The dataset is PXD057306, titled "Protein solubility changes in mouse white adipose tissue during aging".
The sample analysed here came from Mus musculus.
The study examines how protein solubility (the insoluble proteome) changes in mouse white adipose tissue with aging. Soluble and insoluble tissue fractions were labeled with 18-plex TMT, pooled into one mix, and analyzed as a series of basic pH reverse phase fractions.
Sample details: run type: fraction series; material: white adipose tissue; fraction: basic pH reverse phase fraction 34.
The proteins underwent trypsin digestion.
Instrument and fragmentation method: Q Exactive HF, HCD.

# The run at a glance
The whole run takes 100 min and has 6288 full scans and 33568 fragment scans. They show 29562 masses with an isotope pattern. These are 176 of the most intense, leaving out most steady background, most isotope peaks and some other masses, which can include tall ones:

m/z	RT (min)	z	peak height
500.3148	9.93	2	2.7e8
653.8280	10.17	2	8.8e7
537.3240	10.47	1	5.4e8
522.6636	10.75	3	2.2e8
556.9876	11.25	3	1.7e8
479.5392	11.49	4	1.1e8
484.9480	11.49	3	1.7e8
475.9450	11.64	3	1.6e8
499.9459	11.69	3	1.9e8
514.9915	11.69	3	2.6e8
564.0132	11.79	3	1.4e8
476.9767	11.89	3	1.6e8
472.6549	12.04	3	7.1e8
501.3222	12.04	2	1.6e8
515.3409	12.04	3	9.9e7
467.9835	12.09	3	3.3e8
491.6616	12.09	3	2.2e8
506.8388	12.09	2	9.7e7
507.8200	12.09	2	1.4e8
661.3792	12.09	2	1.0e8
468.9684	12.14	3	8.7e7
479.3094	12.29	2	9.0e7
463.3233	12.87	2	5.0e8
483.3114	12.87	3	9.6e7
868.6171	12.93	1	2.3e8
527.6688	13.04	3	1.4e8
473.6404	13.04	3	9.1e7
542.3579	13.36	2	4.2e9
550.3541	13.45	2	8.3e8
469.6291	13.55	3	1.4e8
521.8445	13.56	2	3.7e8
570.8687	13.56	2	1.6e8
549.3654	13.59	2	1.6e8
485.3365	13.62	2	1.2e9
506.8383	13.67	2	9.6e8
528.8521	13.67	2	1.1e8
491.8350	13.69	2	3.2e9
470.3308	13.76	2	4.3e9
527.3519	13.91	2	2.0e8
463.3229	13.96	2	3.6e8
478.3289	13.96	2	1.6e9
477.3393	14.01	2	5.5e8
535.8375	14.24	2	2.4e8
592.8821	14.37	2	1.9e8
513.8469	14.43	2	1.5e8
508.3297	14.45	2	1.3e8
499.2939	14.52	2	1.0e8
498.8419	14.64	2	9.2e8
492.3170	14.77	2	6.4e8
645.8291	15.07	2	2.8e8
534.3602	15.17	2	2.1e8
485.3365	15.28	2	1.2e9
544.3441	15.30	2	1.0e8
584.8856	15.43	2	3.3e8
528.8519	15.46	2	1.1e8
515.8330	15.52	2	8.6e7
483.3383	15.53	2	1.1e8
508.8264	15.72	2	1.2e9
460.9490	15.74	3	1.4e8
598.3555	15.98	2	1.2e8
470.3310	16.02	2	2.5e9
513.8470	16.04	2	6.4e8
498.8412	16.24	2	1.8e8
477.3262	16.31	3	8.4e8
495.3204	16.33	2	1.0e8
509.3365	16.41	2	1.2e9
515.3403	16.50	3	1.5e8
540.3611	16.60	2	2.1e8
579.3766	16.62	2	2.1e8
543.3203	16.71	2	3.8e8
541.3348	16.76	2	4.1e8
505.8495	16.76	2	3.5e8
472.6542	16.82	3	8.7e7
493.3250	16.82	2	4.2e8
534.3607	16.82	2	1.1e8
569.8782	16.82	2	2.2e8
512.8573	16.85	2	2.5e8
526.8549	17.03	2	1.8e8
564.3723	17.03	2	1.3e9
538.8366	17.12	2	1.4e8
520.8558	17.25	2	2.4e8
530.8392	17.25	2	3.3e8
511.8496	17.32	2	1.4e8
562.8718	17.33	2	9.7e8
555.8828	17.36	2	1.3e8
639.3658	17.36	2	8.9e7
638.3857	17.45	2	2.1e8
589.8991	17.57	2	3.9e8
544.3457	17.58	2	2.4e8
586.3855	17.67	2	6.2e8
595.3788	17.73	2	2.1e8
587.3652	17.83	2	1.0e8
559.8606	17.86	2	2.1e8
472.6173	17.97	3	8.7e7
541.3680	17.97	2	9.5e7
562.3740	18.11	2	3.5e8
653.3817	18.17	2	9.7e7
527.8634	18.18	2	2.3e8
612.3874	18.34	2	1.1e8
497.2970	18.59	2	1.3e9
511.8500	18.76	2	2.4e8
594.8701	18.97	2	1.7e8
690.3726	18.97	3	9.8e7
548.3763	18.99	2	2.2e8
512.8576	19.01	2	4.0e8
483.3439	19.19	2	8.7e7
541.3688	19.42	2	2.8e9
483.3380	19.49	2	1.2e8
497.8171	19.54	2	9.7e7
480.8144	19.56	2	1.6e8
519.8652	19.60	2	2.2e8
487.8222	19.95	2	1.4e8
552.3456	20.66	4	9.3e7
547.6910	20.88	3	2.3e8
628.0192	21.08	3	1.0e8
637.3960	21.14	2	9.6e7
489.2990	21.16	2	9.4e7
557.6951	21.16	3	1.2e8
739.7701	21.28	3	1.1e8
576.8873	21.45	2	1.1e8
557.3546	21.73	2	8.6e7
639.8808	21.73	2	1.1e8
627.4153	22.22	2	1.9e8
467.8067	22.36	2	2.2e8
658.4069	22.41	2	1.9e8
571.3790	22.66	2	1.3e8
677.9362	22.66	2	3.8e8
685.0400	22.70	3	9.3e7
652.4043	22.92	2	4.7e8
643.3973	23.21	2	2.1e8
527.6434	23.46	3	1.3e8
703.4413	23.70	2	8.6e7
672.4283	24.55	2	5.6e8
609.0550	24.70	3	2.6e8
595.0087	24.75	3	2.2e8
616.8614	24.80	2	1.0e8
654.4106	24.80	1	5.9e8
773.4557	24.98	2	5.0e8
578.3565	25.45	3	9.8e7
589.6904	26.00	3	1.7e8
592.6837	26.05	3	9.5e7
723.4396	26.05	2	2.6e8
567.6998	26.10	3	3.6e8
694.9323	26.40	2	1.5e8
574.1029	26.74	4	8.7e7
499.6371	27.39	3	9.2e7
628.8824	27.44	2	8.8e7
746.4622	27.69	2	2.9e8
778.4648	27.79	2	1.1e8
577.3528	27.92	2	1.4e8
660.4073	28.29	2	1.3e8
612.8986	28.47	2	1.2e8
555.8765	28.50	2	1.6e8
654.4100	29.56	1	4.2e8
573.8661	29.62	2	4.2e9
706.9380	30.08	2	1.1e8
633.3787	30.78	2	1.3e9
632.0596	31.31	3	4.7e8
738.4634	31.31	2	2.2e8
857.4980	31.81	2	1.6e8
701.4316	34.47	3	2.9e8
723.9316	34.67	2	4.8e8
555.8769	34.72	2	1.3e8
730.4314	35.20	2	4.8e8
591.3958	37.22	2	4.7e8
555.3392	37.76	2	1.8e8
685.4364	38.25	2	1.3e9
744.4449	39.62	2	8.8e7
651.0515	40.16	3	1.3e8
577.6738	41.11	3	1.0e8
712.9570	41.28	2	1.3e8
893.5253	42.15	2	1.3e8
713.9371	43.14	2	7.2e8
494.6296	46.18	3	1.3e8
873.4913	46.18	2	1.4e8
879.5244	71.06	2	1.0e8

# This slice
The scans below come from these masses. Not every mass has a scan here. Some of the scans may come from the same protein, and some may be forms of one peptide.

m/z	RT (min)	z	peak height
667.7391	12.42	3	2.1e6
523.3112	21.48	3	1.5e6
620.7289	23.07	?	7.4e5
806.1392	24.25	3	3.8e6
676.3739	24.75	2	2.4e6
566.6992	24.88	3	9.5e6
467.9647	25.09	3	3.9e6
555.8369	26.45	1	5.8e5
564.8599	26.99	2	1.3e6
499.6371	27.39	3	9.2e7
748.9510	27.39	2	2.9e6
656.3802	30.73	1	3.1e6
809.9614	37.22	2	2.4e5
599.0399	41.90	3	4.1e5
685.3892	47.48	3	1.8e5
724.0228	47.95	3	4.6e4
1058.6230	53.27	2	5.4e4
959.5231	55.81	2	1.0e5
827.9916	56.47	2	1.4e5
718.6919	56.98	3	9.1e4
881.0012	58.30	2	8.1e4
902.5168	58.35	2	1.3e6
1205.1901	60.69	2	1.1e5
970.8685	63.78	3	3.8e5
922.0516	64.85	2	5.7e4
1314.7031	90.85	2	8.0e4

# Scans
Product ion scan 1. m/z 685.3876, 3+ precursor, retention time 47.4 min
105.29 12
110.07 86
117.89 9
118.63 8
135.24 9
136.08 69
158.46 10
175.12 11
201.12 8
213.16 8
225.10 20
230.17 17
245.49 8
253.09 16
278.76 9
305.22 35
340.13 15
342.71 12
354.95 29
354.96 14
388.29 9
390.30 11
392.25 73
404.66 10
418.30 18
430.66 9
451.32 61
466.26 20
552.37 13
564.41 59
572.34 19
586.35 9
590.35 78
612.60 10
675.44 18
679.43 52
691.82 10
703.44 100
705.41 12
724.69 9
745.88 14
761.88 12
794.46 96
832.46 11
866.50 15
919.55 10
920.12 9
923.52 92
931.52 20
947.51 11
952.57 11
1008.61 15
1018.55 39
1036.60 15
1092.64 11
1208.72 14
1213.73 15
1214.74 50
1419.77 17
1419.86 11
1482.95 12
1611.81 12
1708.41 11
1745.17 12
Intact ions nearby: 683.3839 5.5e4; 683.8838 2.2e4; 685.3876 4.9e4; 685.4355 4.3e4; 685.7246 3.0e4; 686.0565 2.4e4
Proposed sequence: [TMTpro]-SPTLYGISHDDLK[TMTpro]
Estimated confidence: high, 99%
Protein: U5 small nuclear ribonucleoprotein 200 kDa helicase (Snrnp200, Q6P4T2)
Interpreted peaks: 451.32 is y1; 564.41 is y2; 679.43 is y3; 794.46 is y4; 931.52 is y5; 466.26 is y5^2; 1018.55 is y6; 392.25 is b1; 590.35 is b3; 703.44 is b4; 866.50 is b5; 923.52 is b6; 1036.60 is b7; 745.88 is b11^2; 572.34 is b3-H2O; 675.44 is a4; 1008.61 is a7; 201.12 is int IS; 225.10 is int SH; 253.09 is int HD; 340.13 is int SHD; 110.07 is immonium H; 136.08 is immonium Y; 305.22 is intact tag

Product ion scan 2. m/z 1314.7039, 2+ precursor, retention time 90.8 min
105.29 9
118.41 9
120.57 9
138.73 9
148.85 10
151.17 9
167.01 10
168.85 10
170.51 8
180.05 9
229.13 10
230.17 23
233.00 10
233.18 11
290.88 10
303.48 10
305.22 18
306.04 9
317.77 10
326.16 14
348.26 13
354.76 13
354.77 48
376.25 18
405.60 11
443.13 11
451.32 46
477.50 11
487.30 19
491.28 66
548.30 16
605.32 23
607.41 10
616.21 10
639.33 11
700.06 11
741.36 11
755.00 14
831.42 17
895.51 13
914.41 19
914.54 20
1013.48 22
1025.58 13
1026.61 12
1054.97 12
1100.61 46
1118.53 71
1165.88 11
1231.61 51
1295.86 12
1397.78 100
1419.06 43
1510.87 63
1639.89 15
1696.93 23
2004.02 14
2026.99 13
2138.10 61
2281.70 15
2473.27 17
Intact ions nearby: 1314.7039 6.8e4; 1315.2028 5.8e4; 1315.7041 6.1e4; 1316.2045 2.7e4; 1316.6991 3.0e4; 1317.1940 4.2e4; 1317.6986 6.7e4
Proposed sequence: [TMTpro]-ADGGPETGELPSIGEATAALALAGR
Estimated confidence: high, 99%
Protein: Pleckstrin homology-like domain family B member 1 (Phldb1, Q6PDH0)
Interpreted peaks: 487.30 is y5; 914.54 is y10; 1100.61 is y12; 1397.78 is y15; 1510.87 is y16; 1696.93 is y18; 2138.10 is y23; 376.25 is b1; 491.28 is b2; 548.30 is b3; 605.32 is b4; 831.42 is b6; 1118.53 is b9; 1231.61 is b10; 1025.58 is y11-H2O; 348.26 is a1; 305.22 is intact tag

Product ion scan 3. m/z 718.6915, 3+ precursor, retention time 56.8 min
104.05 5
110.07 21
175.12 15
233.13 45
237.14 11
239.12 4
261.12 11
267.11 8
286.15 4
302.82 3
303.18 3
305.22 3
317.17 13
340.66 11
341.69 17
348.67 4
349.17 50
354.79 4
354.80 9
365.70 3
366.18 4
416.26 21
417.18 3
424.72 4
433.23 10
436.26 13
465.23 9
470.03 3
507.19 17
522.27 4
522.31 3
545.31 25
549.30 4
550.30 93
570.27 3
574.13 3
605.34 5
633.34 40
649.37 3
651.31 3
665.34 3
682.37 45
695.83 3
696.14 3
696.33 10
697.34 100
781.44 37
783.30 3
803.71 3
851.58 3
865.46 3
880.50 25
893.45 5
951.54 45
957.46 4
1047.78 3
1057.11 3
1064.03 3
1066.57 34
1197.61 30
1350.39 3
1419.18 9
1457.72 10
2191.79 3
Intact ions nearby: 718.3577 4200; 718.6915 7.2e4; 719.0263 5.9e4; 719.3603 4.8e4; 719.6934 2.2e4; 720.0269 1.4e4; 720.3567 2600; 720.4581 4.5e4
Proposed sequence: [TMTpro]-MNM[Oxidation]PYMDAVVHEIQR
Estimated confidence: high, 99%
Protein: Cytochrome P450 2E1 (Cyp2e1, Q05421)
Interpreted peaks: 175.12 is y1; 303.18 is y2; 416.26 is y3; 545.31 is y4; 682.37 is y5; 341.69 is y5^2; 781.44 is y6; 880.50 is y7; 951.54 is y8; 1066.57 is y9; 1197.61 is y10; 1457.72 is y12; 436.26 is b1; 550.30 is b2; 697.34 is b3; 957.46 is b5; 286.15 is y2-NH3; 665.34 is y5-NH3; 633.34 is b3-CH4SO; 893.45 is b5-CH4SO; 522.31 is a2; 233.13 is int PY-CO; 237.14 is int VH; 239.12 is int HE-CO; 261.12 is int PY; 267.11 is int HE; 366.18 is int VHE; 417.18 is int MDAV; 507.19 is int PYMD; 104.05 is immonium M; 110.07 is immonium H; 305.22 is intact tag

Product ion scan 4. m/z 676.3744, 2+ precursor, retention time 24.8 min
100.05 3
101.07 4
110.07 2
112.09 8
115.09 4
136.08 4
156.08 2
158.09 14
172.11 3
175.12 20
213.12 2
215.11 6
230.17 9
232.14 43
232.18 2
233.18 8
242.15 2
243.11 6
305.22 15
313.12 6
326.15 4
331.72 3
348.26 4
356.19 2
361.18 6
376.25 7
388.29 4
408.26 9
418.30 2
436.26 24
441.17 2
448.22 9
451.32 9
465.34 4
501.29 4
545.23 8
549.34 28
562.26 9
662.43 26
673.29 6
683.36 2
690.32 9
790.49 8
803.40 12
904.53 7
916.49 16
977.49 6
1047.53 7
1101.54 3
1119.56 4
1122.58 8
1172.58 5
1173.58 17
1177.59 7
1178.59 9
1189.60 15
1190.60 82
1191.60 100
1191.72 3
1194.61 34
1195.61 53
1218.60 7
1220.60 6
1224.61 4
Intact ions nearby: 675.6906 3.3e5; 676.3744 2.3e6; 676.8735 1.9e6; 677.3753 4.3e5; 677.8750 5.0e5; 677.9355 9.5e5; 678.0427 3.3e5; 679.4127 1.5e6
Proposed sequence: [TMTpro]-MLLQNSEGR
Estimated confidence: high, 99%
Protein: U5 small nuclear ribonucleoprotein 200 kDa helicase (Snrnp200, Q6P4T2)
Interpreted peaks: 175.12 is y1; 232.14 is y2; 361.18 is y3; 448.22 is y4; 562.26 is y5; 690.32 is y6; 803.40 is y7; 916.49 is y8; 436.26 is b1; 549.34 is b2; 662.43 is b3; 790.49 is b4; 904.53 is b5; 158.09 is y1-NH3; 215.11 is y2-NH3; 545.23 is y5-NH3; 673.29 is y6-NH3; 408.26 is a1; 356.19 is int LQN; 101.07 is immonium Q; 112.09 is immonium R-NH3; 305.22 is intact tag

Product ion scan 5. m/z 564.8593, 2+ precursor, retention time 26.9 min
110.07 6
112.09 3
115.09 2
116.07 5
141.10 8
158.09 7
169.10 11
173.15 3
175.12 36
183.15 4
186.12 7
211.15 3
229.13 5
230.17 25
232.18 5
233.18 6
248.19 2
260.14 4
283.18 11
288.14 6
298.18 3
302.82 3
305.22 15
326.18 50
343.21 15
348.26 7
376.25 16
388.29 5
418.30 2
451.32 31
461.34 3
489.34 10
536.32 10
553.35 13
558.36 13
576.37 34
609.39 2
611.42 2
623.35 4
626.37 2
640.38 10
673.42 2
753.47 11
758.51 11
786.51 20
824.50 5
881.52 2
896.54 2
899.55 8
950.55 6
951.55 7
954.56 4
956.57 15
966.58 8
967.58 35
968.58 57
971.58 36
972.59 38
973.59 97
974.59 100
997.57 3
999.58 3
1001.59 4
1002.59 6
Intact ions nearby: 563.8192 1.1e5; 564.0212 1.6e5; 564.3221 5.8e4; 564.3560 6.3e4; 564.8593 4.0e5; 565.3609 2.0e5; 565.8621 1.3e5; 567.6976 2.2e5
Proposed sequence: [TMTpro]-ALSPLPAR
Estimated confidence: high, 99%
Protein: Pleckstrin homology-like domain family B member 1 (Phldb1, Q6PDH0)
Interpreted peaks: 175.12 is y1; 343.21 is y3; 553.35 is y5; 640.38 is y6; 753.47 is y7; 376.25 is b1; 489.34 is b2; 576.37 is b3; 673.42 is b4; 786.51 is b5; 158.09 is y1-NH3; 229.13 is y2-NH3; 326.18 is y3-NH3; 536.32 is y5-NH3; 623.35 is y6-NH3; 558.36 is b3-H2O; 348.26 is a1; 461.34 is a2; 758.51 is a5; 298.18 is int LSP; 112.09 is immonium R-NH3; 305.22 is intact tag

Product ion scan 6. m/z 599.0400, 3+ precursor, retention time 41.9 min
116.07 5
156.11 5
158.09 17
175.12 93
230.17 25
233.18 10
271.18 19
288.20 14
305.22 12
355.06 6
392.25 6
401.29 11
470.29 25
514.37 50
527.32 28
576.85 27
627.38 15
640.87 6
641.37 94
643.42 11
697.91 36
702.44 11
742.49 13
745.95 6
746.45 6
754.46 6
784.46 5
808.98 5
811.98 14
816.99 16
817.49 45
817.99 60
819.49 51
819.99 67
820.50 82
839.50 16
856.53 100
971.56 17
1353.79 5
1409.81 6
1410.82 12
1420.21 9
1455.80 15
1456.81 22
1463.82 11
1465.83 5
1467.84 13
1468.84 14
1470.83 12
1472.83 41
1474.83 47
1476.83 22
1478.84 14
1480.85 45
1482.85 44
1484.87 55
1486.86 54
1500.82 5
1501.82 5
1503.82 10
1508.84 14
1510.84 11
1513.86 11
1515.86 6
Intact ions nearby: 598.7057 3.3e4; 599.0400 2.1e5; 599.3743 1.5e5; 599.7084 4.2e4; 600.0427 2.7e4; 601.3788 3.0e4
Proposed sequence: [TMTpro]-SK[TMTpro]DNVELILR
Estimated confidence: high, 99%
Protein: ARF GTPase-activating protein GIT2 (Git2, Q9JLQ2)
Interpreted peaks: 175.12 is y1; 288.20 is y2; 401.29 is y3; 514.37 is y4; 643.42 is y5; 742.49 is y6; 856.53 is y7; 971.56 is y8; 702.44 is y9^2; 392.25 is b1; 470.29 is b3^2; 527.32 is b4^2; 576.85 is b5^2; 641.37 is b6^2; 697.91 is b7^2; 754.46 is b8^2; 158.09 is y1-NH3; 271.18 is y2-NH3; 839.50 is y7-NH3; 745.95 is b8-NH3^2; 305.22 is intact tag; 746.45 is b8-NH3^2 13C

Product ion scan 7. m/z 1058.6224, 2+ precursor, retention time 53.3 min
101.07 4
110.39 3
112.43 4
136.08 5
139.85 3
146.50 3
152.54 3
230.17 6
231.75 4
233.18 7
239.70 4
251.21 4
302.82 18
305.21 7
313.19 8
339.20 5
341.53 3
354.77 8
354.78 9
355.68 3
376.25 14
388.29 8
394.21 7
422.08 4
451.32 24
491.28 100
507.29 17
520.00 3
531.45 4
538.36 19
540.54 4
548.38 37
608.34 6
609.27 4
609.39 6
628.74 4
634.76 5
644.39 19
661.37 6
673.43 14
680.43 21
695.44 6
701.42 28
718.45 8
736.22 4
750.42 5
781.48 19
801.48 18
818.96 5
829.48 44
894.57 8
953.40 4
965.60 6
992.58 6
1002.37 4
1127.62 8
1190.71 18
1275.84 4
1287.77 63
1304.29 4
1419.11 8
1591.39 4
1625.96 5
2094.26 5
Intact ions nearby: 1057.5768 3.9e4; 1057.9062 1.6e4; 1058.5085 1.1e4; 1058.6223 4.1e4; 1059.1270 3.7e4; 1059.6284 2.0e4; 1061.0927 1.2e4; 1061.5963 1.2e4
Proposed sequence: [TMTpro]-ADPLQPPQALTAASK[TMTpro]
Estimated confidence: high, 99%
Protein: Laminin subunit alpha-5 (Lama5, Q61001)
Interpreted peaks: 451.32 is y1; 538.36 is y2; 609.39 is y3; 680.43 is y4; 781.48 is y5; 894.57 is y6; 965.60 is y7; 1190.71 is y9; 1287.77 is y10; 644.39 is y10^2; 1625.96 is y13; 376.25 is b1; 491.28 is b2; 701.42 is b4; 829.48 is b5; 673.43 is a4; 801.48 is a5; 313.19 is int QAL; 339.20 is int PLQ; 394.21 is int PPQA; 507.29 is int PPQAL; 608.34 is int PPQALT; 661.37 is int PLQPPQ; 101.07 is immonium Q; 305.21 is intact tag

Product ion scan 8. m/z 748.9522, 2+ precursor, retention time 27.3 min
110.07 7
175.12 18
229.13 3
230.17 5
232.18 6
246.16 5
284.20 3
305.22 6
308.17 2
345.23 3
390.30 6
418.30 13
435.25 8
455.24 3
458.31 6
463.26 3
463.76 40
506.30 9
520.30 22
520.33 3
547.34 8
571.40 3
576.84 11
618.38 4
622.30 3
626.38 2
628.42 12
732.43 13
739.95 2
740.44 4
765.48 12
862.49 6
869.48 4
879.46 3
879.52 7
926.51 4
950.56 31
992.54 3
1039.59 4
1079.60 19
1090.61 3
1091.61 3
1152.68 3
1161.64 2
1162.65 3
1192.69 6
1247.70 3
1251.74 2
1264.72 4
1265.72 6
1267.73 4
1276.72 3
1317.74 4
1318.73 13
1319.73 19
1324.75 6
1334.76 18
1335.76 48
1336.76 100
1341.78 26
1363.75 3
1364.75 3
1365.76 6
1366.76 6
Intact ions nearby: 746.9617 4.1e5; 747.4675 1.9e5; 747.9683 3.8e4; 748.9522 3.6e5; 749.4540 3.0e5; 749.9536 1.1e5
Proposed sequence: [TMTpro]-LEANHGLLVAR
Estimated confidence: high, 99%
Protein: Caveolae-associated protein 3 (Cavin3, Q91VJ2)
Interpreted peaks: 175.12 is y1; 246.16 is y2; 345.23 is y3; 458.31 is y4; 571.40 is y5; 628.42 is y6; 765.48 is y7; 879.52 is y8; 950.56 is y9; 1079.60 is y10; 418.30 is b1; 547.34 is b2; 618.38 is b3; 732.43 is b4; 869.48 is b5; 435.25 is b5^2; 926.51 is b6; 463.76 is b6^2; 1039.59 is b7; 520.30 is b7^2; 1152.68 is b8; 576.84 is b8^2; 1251.74 is b9; 626.38 is b9^2; 229.13 is y2-NH3; 862.49 is y8-NH3; 455.24 is b6-NH3^2; 390.30 is a1; 739.95 is prec-H2O^2; 740.44 is prec-NH3^2; 284.20 is int GLL; 308.17 is int HGL; 110.07 is immonium H; 305.22 is intact tag

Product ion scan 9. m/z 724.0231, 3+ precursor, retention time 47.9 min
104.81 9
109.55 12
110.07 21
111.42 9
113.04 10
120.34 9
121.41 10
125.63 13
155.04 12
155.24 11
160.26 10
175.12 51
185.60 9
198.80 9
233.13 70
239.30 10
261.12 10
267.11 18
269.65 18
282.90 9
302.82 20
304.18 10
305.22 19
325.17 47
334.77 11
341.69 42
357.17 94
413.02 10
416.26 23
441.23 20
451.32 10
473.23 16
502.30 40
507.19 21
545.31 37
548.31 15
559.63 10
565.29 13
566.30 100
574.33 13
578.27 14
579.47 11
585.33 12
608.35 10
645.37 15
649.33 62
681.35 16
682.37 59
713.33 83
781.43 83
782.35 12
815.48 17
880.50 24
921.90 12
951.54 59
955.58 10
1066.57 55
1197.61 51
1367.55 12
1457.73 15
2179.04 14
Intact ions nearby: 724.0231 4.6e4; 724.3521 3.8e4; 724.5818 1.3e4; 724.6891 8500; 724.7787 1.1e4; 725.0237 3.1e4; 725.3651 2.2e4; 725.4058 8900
Relative to scan 3, this peptide measures about 15.99 Da heavier. Recurring here: that scan's y5, y5^2, y6, y7, y8, y9, y10 and y12. Shifted by that mass: that scan's b2 to 566.30, b3 to 713.33.
Proposed sequence: [TMTpro]-M[Oxidation]NM[Oxidation]PYMDAVVHEIQR
Estimated confidence: high, 99%
Protein: Cytochrome P450 2E1 (Cyp2e1, Q05421)
Interpreted peaks: 175.12 is y1; 416.26 is y3; 545.31 is y4; 682.37 is y5; 341.69 is y5^2; 781.43 is y6; 880.50 is y7; 951.54 is y8; 1066.57 is y9; 1197.61 is y10; 1457.73 is y12; 566.30 is b2; 713.33 is b3; 502.30 is b2-CH4SO; 649.33 is b3-CH4SO; 233.13 is int PY-CO; 261.12 is int PY; 267.11 is int HE; 507.19 is int PYMD; 110.07 is immonium H; 305.22 is intact tag

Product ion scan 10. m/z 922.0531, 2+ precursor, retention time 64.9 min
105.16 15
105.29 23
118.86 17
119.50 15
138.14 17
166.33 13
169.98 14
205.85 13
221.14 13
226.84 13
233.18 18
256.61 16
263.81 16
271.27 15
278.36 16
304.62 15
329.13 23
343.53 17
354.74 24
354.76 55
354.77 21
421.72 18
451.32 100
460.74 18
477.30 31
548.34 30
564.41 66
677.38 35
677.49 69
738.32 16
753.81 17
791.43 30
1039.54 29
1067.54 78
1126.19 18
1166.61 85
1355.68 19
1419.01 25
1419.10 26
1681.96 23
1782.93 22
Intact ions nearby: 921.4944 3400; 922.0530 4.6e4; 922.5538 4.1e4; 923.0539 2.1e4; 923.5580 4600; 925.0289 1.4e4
Proposed sequence: [TMTpro]-TAAENEFVLLK[TMTpro]
Estimated confidence: high, 99%
Protein: Keratin, type II cytoskeletal 7 (Krt7, Q9DCV7) (or a close relative)
Interpreted peaks: 451.32 is y1; 564.41 is y2; 677.49 is y3; 477.30 is b2; 548.34 is b3; 677.38 is b4; 791.43 is b5; 1067.54 is b7; 1166.61 is b8; 1039.54 is a7

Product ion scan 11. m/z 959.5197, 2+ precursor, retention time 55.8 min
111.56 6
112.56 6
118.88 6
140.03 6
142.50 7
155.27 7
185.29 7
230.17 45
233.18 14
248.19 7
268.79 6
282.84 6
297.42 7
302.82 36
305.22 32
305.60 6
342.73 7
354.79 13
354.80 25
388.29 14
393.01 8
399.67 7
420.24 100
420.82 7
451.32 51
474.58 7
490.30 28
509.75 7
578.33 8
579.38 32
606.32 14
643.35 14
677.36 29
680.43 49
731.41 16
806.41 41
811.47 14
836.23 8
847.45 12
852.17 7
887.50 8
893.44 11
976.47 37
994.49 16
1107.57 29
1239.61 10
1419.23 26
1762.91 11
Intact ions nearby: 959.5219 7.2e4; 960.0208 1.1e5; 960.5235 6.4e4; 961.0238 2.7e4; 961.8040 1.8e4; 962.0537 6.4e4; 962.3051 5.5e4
Proposed sequence: [TMTpro]-DWAESTLMTQK[TMTpro]
Estimated confidence: high, 99%
Protein: Coagulation factor X (F10, O88947)
Interpreted peaks: 451.32 is y1; 579.38 is y2; 680.43 is y3; 811.47 is y4; 420.24 is b1; 606.32 is b2; 677.36 is b3; 806.41 is b4; 893.44 is b5; 994.49 is b6; 1107.57 is b7; 976.47 is b6-H2O; 578.33 is a2; 305.22 is intact tag

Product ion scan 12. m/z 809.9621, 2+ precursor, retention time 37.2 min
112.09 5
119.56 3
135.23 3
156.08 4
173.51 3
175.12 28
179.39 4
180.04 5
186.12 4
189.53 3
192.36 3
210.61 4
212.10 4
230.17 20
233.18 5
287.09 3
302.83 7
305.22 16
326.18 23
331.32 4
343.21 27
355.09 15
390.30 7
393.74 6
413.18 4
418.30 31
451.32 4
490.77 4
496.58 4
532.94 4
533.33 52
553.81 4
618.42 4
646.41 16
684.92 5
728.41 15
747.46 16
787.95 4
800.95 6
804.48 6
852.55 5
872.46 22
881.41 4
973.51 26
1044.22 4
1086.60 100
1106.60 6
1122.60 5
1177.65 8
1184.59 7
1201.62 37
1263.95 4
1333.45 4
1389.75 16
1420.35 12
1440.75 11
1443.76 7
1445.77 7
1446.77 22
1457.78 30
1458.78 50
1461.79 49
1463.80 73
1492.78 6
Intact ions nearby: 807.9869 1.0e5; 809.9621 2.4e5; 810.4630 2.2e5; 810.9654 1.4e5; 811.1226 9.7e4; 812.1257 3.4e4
Proposed sequence: [TMTpro]-LDLTGSGGTAVPAR
Estimated confidence: high, 99%
Protein: Heat shock 70 kDa protein 12A (Hspa12a, Q8K0U4)
Interpreted peaks: 175.12 is y1; 343.21 is y3; 728.41 is y8; 872.46 is y10; 973.51 is y11; 1086.60 is y12; 1201.62 is y13; 418.30 is b1; 533.33 is b2; 646.41 is b3; 747.46 is b4; 804.48 is b5; 1106.60 is b9; 1177.65 is b10; 326.18 is y3-NH3; 1184.59 is y13-NH3; 390.30 is a1; 618.42 is a3; 800.95 is prec-H2O^2; 112.09 is immonium R-NH3; 305.22 is intact tag

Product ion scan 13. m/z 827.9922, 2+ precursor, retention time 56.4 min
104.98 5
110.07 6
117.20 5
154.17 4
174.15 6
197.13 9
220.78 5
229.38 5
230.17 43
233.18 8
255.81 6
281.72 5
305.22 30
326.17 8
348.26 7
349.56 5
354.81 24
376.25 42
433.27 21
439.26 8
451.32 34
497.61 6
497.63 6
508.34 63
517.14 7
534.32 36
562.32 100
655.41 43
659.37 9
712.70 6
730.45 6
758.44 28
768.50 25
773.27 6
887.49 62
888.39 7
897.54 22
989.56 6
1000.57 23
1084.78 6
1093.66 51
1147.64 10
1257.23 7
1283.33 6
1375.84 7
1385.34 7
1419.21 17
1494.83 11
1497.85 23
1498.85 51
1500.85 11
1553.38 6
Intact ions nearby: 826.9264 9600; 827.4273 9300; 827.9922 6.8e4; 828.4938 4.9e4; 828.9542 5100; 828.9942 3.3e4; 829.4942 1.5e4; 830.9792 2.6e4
Proposed sequence: [TMTpro]-AGEPVELFGK[TMTpro]
Estimated confidence: high, 99%
Protein: Myosin light chain kinase, smooth muscle (Mylk, Q6PDN3)
Interpreted peaks: 451.32 is y1; 508.34 is y2; 655.41 is y3; 768.50 is y4; 897.54 is y5; 1093.66 is y7; 376.25 is b1; 433.27 is b2; 562.32 is b3; 659.37 is b4; 758.44 is b5; 887.49 is b6; 1000.57 is b7; 1147.64 is b8; 348.26 is a1; 534.32 is a3; 730.45 is a5; 197.13 is int PV; 326.17 is int EPV; 439.26 is int PVEL; 305.22 is intact tag

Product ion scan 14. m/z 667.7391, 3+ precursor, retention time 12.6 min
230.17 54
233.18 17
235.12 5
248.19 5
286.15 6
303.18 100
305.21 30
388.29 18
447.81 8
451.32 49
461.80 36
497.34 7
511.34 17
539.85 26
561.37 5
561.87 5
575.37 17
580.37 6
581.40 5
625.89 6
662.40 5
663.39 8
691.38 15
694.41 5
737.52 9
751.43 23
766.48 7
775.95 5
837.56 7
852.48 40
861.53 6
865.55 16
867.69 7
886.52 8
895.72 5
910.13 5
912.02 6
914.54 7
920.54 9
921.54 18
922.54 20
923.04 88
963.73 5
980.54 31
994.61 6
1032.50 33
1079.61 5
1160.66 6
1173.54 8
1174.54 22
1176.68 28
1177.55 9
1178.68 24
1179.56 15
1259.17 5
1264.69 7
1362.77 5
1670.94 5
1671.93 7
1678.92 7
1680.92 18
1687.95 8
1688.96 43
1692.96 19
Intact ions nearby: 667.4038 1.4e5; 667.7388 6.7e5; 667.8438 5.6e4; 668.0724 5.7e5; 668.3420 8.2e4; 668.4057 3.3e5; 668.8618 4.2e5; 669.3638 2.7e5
Proposed sequence: [TMTpro]-K[TMTpro]GQVGATGNEK[TMTpro]
Estimated confidence: high, 99%
Protein: Myosin light chain kinase, smooth muscle (Mylk, Q6PDN3)
Interpreted peaks: 451.32 is y1; 580.37 is y2; 694.41 is y3; 751.43 is y4; 852.48 is y5; 980.54 is y7; 1079.61 is y8; 1264.69 is y10; 737.52 is b1; 461.80 is b3^2; 511.34 is b4^2; 539.85 is b5^2; 575.37 is b6^2; 625.89 is b7^2; 775.95 is b10^2; 305.21 is intact tag

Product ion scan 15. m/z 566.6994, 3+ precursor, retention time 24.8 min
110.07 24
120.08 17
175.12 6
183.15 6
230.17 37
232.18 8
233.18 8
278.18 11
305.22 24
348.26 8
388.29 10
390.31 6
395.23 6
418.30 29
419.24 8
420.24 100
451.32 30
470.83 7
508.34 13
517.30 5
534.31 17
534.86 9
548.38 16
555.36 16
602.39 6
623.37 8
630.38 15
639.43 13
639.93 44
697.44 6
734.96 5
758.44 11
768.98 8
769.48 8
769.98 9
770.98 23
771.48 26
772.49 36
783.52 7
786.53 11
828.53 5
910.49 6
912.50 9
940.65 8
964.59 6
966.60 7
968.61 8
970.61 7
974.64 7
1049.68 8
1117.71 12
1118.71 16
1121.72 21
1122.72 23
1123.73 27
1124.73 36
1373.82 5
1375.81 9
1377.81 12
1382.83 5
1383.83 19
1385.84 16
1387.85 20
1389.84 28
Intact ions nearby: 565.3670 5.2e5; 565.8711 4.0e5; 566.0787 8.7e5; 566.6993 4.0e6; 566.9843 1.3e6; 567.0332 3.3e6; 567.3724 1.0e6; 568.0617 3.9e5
Proposed sequence: [TMTpro]-DPLQGK[TMTpro]K[TMTpro]
Estimated confidence: fairly high, 90%
Protein: Four and a half LIM domains protein 1 (Fhl1, P97447)
Interpreted peaks: 451.32 is y1; 940.65 is y3; 470.83 is y3^2; 534.86 is y4^2; 639.93 is y6^2; 420.24 is b1; 517.30 is b2; 630.38 is b3; 758.44 is b4; 602.39 is a3; 828.53 is int PLQGK[TMTpro]; 305.22 is intact tag

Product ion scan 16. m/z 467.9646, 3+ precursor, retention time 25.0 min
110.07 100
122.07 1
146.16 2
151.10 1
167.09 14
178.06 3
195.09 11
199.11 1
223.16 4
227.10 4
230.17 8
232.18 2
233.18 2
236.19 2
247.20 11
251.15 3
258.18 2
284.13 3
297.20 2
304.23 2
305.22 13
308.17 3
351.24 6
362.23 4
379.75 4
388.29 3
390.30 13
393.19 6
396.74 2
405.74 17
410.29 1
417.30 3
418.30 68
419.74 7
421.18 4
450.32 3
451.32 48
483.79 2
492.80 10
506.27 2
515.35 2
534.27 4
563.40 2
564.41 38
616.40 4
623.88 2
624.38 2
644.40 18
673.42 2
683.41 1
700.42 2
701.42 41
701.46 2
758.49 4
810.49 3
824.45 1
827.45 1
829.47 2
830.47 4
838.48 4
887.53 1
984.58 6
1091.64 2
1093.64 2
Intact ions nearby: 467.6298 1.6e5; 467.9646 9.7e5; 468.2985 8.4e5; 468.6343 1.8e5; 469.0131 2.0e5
Proposed sequence: [TMTpro]-LPEGHLK[TMTpro]
Estimated confidence: high, 99%
Protein: Heat shock 70 kDa protein 12A (Hspa12a, Q8K0U4)
Interpreted peaks: 451.32 is y1; 564.41 is y2; 701.46 is y3; 351.24 is y3^2; 758.49 is y4; 379.75 is y4^2; 887.53 is y5; 984.58 is y6; 492.80 is y6^2; 418.30 is b1; 515.35 is b2; 644.40 is b3; 701.42 is b4; 838.48 is b5; 419.74 is b5^2; 483.79 is y6-H2O^2; 683.41 is b4-H2O; 390.30 is a1; 616.40 is a3; 673.42 is a4; 810.49 is a5; 167.09 is int GH-CO; 195.09 is int GH; 199.11 is int PE-CO; 223.16 is int HL-CO; 227.10 is int PE; 251.15 is int HL; 284.13 is int PEG; 308.17 is int GHL; 421.18 is int PEGH; 534.27 is int PEGHL; 110.07 is immonium H; 305.22 is intact tag

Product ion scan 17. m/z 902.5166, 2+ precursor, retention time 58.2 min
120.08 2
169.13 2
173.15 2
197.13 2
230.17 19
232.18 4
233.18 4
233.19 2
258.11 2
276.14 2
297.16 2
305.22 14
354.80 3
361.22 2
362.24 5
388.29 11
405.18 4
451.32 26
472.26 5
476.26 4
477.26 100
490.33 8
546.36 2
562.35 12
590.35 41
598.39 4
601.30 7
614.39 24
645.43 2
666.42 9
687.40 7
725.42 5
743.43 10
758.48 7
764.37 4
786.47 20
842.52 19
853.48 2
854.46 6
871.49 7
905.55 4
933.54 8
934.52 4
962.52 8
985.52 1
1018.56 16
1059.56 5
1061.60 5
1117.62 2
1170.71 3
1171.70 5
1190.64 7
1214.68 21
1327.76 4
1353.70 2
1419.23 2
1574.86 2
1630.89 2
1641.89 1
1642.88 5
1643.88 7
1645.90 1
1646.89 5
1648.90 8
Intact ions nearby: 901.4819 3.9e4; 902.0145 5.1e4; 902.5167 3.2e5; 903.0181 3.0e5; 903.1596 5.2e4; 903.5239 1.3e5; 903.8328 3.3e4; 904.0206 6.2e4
Proposed sequence: [TMTpro]-GDIPVFQEYK[TMTpro]
Estimated confidence: high, 99%
Protein: Cytochrome P450 2E1 (Cyp2e1, Q05421)
Interpreted peaks: 451.32 is y1; 614.39 is y2; 743.43 is y3; 871.49 is y4; 1018.56 is y5; 1117.62 is y6; 1214.68 is y7; 1327.76 is y8; 362.24 is b1; 477.26 is b2; 590.35 is b3; 687.40 is b4; 786.47 is b5; 933.54 is b6; 1061.60 is b7; 1190.64 is b8; 1353.70 is b9; 725.42 is y3-H2O; 853.48 is y4-H2O; 854.46 is y4-NH3; 562.35 is a3; 758.48 is a5; 905.55 is a6; 169.13 is int PV-CO; 197.13 is int PV; 258.11 is int QE; 276.14 is int FQ; 405.18 is int FQE; 472.26 is int PVFQ; 601.30 is int PVFQE; 764.37 is int PVFQEY; 120.08 is immonium F; 305.22 is intact tag

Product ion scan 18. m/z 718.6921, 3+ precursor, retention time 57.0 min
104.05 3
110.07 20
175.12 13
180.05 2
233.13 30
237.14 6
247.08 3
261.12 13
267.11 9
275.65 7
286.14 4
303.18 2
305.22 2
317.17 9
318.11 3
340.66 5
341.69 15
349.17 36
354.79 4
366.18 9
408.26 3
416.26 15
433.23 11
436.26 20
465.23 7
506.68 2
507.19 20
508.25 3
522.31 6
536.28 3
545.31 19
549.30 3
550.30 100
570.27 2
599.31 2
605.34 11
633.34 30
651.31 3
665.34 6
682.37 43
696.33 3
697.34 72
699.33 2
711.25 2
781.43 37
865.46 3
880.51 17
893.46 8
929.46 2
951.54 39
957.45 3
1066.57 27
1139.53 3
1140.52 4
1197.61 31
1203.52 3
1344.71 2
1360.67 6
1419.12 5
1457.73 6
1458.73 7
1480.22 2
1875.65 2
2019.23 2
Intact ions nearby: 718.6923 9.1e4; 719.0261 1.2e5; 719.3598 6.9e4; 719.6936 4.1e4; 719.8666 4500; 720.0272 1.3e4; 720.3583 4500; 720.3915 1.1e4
The same precursor as scan 3 and at about the same time. Recurring here: scan 3's y5, y5^2, y6, y7, y8, y9, y10 and y12.
Proposed sequence: [TMTpro]-MNM[Oxidation]PYMDAVVHEIQR
Estimated confidence: high, 99%
Protein: Cytochrome P450 2E1 (Cyp2e1, Q05421)
Interpreted peaks: 175.12 is y1; 303.18 is y2; 416.26 is y3; 545.31 is y4; 682.37 is y5; 341.69 is y5^2; 781.43 is y6; 880.51 is y7; 951.54 is y8; 1066.57 is y9; 1197.61 is y10; 599.31 is y10^2; 1360.67 is y11; 1457.73 is y12; 436.26 is b1; 550.30 is b2; 697.34 is b3; 957.45 is b5; 1203.52 is b7; 665.34 is y5-NH3; 633.34 is b3-CH4SO; 893.46 is b5-CH4SO; 1139.53 is b7-CH4SO; 408.26 is a1; 522.31 is a2; 929.46 is a5; 233.13 is int PY-CO; 237.14 is int VH; 247.08 is int MD; 261.12 is int PY; 267.11 is int HE; 286.14 is int DAV; 318.11 is int MDA; 366.18 is int VHE; 507.19 is int PYMD; 508.25 is int HEIQ; 104.05 is immonium M; 110.07 is immonium H; 305.22 is intact tag; 1140.52 is b7-CH4SO 13C; 1458.73 is y12 13C

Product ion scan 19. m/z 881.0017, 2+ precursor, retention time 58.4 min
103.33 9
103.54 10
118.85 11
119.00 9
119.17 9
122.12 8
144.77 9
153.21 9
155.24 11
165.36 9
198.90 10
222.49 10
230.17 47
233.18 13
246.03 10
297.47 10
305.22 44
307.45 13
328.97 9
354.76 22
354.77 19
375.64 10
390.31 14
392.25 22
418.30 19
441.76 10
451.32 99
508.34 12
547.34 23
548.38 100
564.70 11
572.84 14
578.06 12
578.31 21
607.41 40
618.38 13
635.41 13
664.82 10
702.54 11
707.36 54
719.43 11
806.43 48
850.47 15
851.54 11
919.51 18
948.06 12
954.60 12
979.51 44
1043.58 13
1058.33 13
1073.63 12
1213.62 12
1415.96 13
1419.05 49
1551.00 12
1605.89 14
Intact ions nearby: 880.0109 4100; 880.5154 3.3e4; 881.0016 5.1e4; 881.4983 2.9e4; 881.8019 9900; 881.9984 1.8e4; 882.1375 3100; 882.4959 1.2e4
Proposed sequence: [TMTpro]-LEATMEFSPK[TMTpro]
Estimated confidence: fairly high, 90%
Protein: Integrin alpha-M (Itgam, P05555)
Interpreted peaks: 451.32 is y1; 548.38 is y2; 635.41 is y3; 418.30 is b1; 547.34 is b2; 618.38 is b3; 719.43 is b4; 850.47 is b5; 979.51 is b6; 1213.62 is b8; 390.31 is a1; 305.22 is intact tag
Likely interfering peptide: [TMTpro]-SADEVLFSGVK[TMTpro] [z=2] - 578.31 is b3; 607.41 is y3; 707.36 is b4; 806.43 is b5; 919.51 is b6; 954.60 is y6

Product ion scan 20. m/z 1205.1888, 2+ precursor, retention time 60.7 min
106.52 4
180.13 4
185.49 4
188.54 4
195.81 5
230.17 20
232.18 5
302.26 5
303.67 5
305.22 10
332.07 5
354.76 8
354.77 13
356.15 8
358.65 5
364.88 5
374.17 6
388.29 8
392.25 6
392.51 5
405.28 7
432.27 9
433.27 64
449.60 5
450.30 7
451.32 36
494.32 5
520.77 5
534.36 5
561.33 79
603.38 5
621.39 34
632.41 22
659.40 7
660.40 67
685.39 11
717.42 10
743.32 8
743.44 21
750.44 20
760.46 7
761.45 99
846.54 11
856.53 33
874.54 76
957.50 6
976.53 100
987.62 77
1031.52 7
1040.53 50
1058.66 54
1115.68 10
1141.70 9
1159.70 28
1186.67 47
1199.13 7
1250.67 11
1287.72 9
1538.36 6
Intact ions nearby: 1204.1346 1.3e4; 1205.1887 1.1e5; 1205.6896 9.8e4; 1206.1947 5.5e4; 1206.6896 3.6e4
Proposed sequence: [TMTpro]-QQVTILATPLPEESM[Oxidation]K[TMTpro]
Estimated confidence: high, 99%
Protein: Syntaxin-4 (Stx4, P70452)
Interpreted peaks: 451.32 is y1; 685.39 is y3; 1040.53 is y6; 1250.67 is y8; 433.27 is b1; 561.33 is b2; 660.40 is b3; 761.45 is b4; 874.54 is b5; 987.62 is b6; 1058.66 is b7; 1159.70 is b8; 534.36 is y2-CH4SO; 621.39 is y3-CH4SO; 750.44 is y4-CH4SO; 976.53 is y6-CH4SO; 1186.67 is y8-CH4SO; 1287.72 is y9-CH4SO; 743.44 is b4-H2O; 856.53 is b5-H2O; 1141.70 is b8-H2O; 405.28 is a1; 632.41 is a3; 846.54 is a5; 356.15 is int PEE; 305.22 is intact tag

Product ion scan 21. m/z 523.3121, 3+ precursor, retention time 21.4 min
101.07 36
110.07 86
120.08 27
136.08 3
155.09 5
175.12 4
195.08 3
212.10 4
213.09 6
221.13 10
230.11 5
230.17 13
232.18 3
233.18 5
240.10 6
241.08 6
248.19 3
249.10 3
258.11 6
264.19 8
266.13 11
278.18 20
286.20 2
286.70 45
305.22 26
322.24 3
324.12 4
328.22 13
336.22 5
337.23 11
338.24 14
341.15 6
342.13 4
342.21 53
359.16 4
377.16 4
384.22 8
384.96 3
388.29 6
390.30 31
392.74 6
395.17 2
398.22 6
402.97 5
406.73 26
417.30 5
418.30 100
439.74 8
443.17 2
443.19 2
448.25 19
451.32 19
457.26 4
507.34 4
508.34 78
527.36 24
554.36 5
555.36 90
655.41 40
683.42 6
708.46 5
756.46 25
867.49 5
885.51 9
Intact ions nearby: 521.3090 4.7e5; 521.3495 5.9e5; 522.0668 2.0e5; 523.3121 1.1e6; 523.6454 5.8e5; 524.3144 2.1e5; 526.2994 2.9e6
Proposed sequence: [TMTpro]-IHQETFGK[TMTpro]
Estimated confidence: high, 99%
Protein: Splicing factor 3B subunit 3 (Sf3b3, Q921M3)
Interpreted peaks: 451.32 is y1; 508.34 is y2; 655.41 is y3; 756.46 is y4; 885.51 is y5; 418.30 is b1; 555.36 is b2; 278.18 is b2^2; 683.42 is b3; 342.21 is b3^2; 406.73 is b4^2; 457.26 is b5^2; 867.49 is y5-H2O; 398.22 is b4-NH3^2; 448.25 is b5-H2O^2; 390.30 is a1; 527.36 is a2; 230.11 is int QE-CO; 240.10 is int QE-H2O; 258.11 is int QE; 266.13 is int HQ; 341.15 is int QET-H2O; 359.16 is int QET; 377.16 is int HQE-H2O; 395.17 is int HQE; 101.07 is immonium Q; 110.07 is immonium H; 120.08 is immonium F; 305.22 is intact tag

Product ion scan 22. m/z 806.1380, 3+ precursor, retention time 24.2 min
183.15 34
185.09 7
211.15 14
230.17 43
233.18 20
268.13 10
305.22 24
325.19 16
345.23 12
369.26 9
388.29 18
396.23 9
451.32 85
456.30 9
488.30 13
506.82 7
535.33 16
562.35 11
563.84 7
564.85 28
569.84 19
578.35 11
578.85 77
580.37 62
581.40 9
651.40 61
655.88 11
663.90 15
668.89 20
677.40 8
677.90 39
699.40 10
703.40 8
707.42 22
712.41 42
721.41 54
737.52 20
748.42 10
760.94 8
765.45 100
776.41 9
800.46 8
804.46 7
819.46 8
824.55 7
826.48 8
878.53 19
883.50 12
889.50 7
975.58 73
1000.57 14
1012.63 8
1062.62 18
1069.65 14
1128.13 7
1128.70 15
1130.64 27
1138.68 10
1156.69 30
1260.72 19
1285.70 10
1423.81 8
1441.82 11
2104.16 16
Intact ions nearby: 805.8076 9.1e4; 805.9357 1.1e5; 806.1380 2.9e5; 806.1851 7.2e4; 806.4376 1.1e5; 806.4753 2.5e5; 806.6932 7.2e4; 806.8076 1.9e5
Proposed sequence: [TMTpro]-K[TMTpro]SSTGSPTSPINAEK[TMTpro]
Estimated confidence: high, 99%
Protein: Myosin light chain kinase, smooth muscle (Mylk, Q6PDN3)
Interpreted peaks: 451.32 is y1; 580.37 is y2; 651.40 is y3; 765.45 is y4; 878.53 is y5; 975.58 is y6; 488.30 is y6^2; 1062.62 is y7; 1260.72 is y9; 737.52 is b1; 369.26 is b1^2; 824.55 is b2; 456.30 is b3^2; 1012.63 is b4; 506.82 is b4^2; 1069.65 is b5; 535.33 is b5^2; 1156.69 is b6; 578.85 is b6^2; 677.90 is b8^2; 1441.82 is b9; 721.41 is b9^2; 826.48 is b11^2; 883.50 is b12^2; 562.35 is y2-H2O; 748.42 is y4-NH3; 1138.68 is b6-H2O; 569.84 is b6-H2O^2; 668.89 is b8-H2O^2; 1423.81 is b9-H2O; 712.41 is b9-H2O^2; 760.94 is b10-H2O^2; 1128.70 is a6; 800.46 is prec-NH3^3; 183.15 is int PI-CO; 185.09 is int SP; 211.15 is int PI; 325.19 is int PIN; 396.23 is int PINA; 305.22 is intact tag

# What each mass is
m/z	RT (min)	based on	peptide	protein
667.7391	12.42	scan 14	[TMTpro]-K[TMTpro]GQVGATGNEK[TMTpro]	Mylk
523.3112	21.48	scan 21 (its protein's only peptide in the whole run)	[TMTpro]-IHQETFGK[TMTpro]	Sf3b3 (rests on one peptide)
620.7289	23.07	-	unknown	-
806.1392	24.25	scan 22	[TMTpro]-K[TMTpro]SSTGSPTSPINAEK[TMTpro]	Mylk
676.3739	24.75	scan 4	[TMTpro]-MLLQNSEGR	Snrnp200
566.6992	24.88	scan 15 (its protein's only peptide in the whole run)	[TMTpro]-DPLQGK[TMTpro]K[TMTpro]	Fhl1 (rests on one peptide)
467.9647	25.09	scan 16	[TMTpro]-LPEGHLK[TMTpro]	Hspa12a
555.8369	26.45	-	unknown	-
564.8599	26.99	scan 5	[TMTpro]-ALSPLPAR	Phldb1
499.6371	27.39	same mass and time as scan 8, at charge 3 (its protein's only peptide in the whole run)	[TMTpro]-LEANHGLLVAR	Cavin3 (rests on one peptide)
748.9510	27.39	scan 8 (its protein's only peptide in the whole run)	[TMTpro]-LEANHGLLVAR	Cavin3 (rests on one peptide)
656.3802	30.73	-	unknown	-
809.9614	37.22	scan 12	[TMTpro]-LDLTGSGGTAVPAR	Hspa12a
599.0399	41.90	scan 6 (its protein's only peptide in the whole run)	[TMTpro]-SK[TMTpro]DNVELILR	Git2 (rests on one peptide)
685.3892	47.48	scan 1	[TMTpro]-SPTLYGISHDDLK[TMTpro]	Snrnp200
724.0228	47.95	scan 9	[TMTpro]-M[Oxidation]NM[Oxidation]PYMDAVVHEIQR	Cyp2e1
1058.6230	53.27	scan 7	[TMTpro]-ADPLQPPQALTAASK[TMTpro]	Lama5
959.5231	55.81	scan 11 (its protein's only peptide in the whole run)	[TMTpro]-DWAESTLMTQK[TMTpro]	F10 (rests on one peptide)
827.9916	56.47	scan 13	[TMTpro]-AGEPVELFGK[TMTpro]	Mylk
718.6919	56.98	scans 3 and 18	[TMTpro]-MNM[Oxidation]PYMDAVVHEIQR	Cyp2e1
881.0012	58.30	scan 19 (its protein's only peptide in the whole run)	[TMTpro]-LEATMEFSPK[TMTpro]	Itgam (rests on one peptide)
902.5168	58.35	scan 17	[TMTpro]-GDIPVFQEYK[TMTpro]	Cyp2e1
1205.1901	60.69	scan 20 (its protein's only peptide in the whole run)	[TMTpro]-QQVTILATPLPEESM[Oxidation]K[TMTpro]	Stx4 (rests on one peptide)
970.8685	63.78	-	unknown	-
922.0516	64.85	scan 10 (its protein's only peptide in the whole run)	[TMTpro]-TAAENEFVLLK[TMTpro]	Krt7 (or a close relative) (rests on one peptide)
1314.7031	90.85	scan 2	[TMTpro]-ADGGPETGELPSIGEATAALALAGR	Phldb1

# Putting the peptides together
- Scans 1 and 4: 2 peptides of U5 small nuclear ribonucleoprotein 200 kDa helicase (Snrnp200, Q6P4T2). These scans cover residues 932-944 and 1367-1375 of its 2136 residues.
- Scans 2 and 5: 2 peptides of Pleckstrin homology-like domain family B member 1 (Phldb1, Q6PDH0). These scans cover residues 470-477 and 629-653 of its 1371 residues.
- Scans 3, 9, 17 and 18: 2 peptides of Cytochrome P450 2E1 (Cyp2e1, Q05421). These scans cover residues 101-110 and 345-359 of its 493 residues.
- Scans 12 and 16: 2 peptides of Heat shock 70 kDa protein 12A (Hspa12a, Q8K0U4). These scans cover residues 330-336 and 626-639 of its 675 residues.
- Scans 13, 14 and 22: 3 peptides of Myosin light chain kinase, smooth muscle (Mylk, Q6PDN3). These scans cover residues 1101-1111, 1273-1282 and 1793-1807 of its 1941 residues.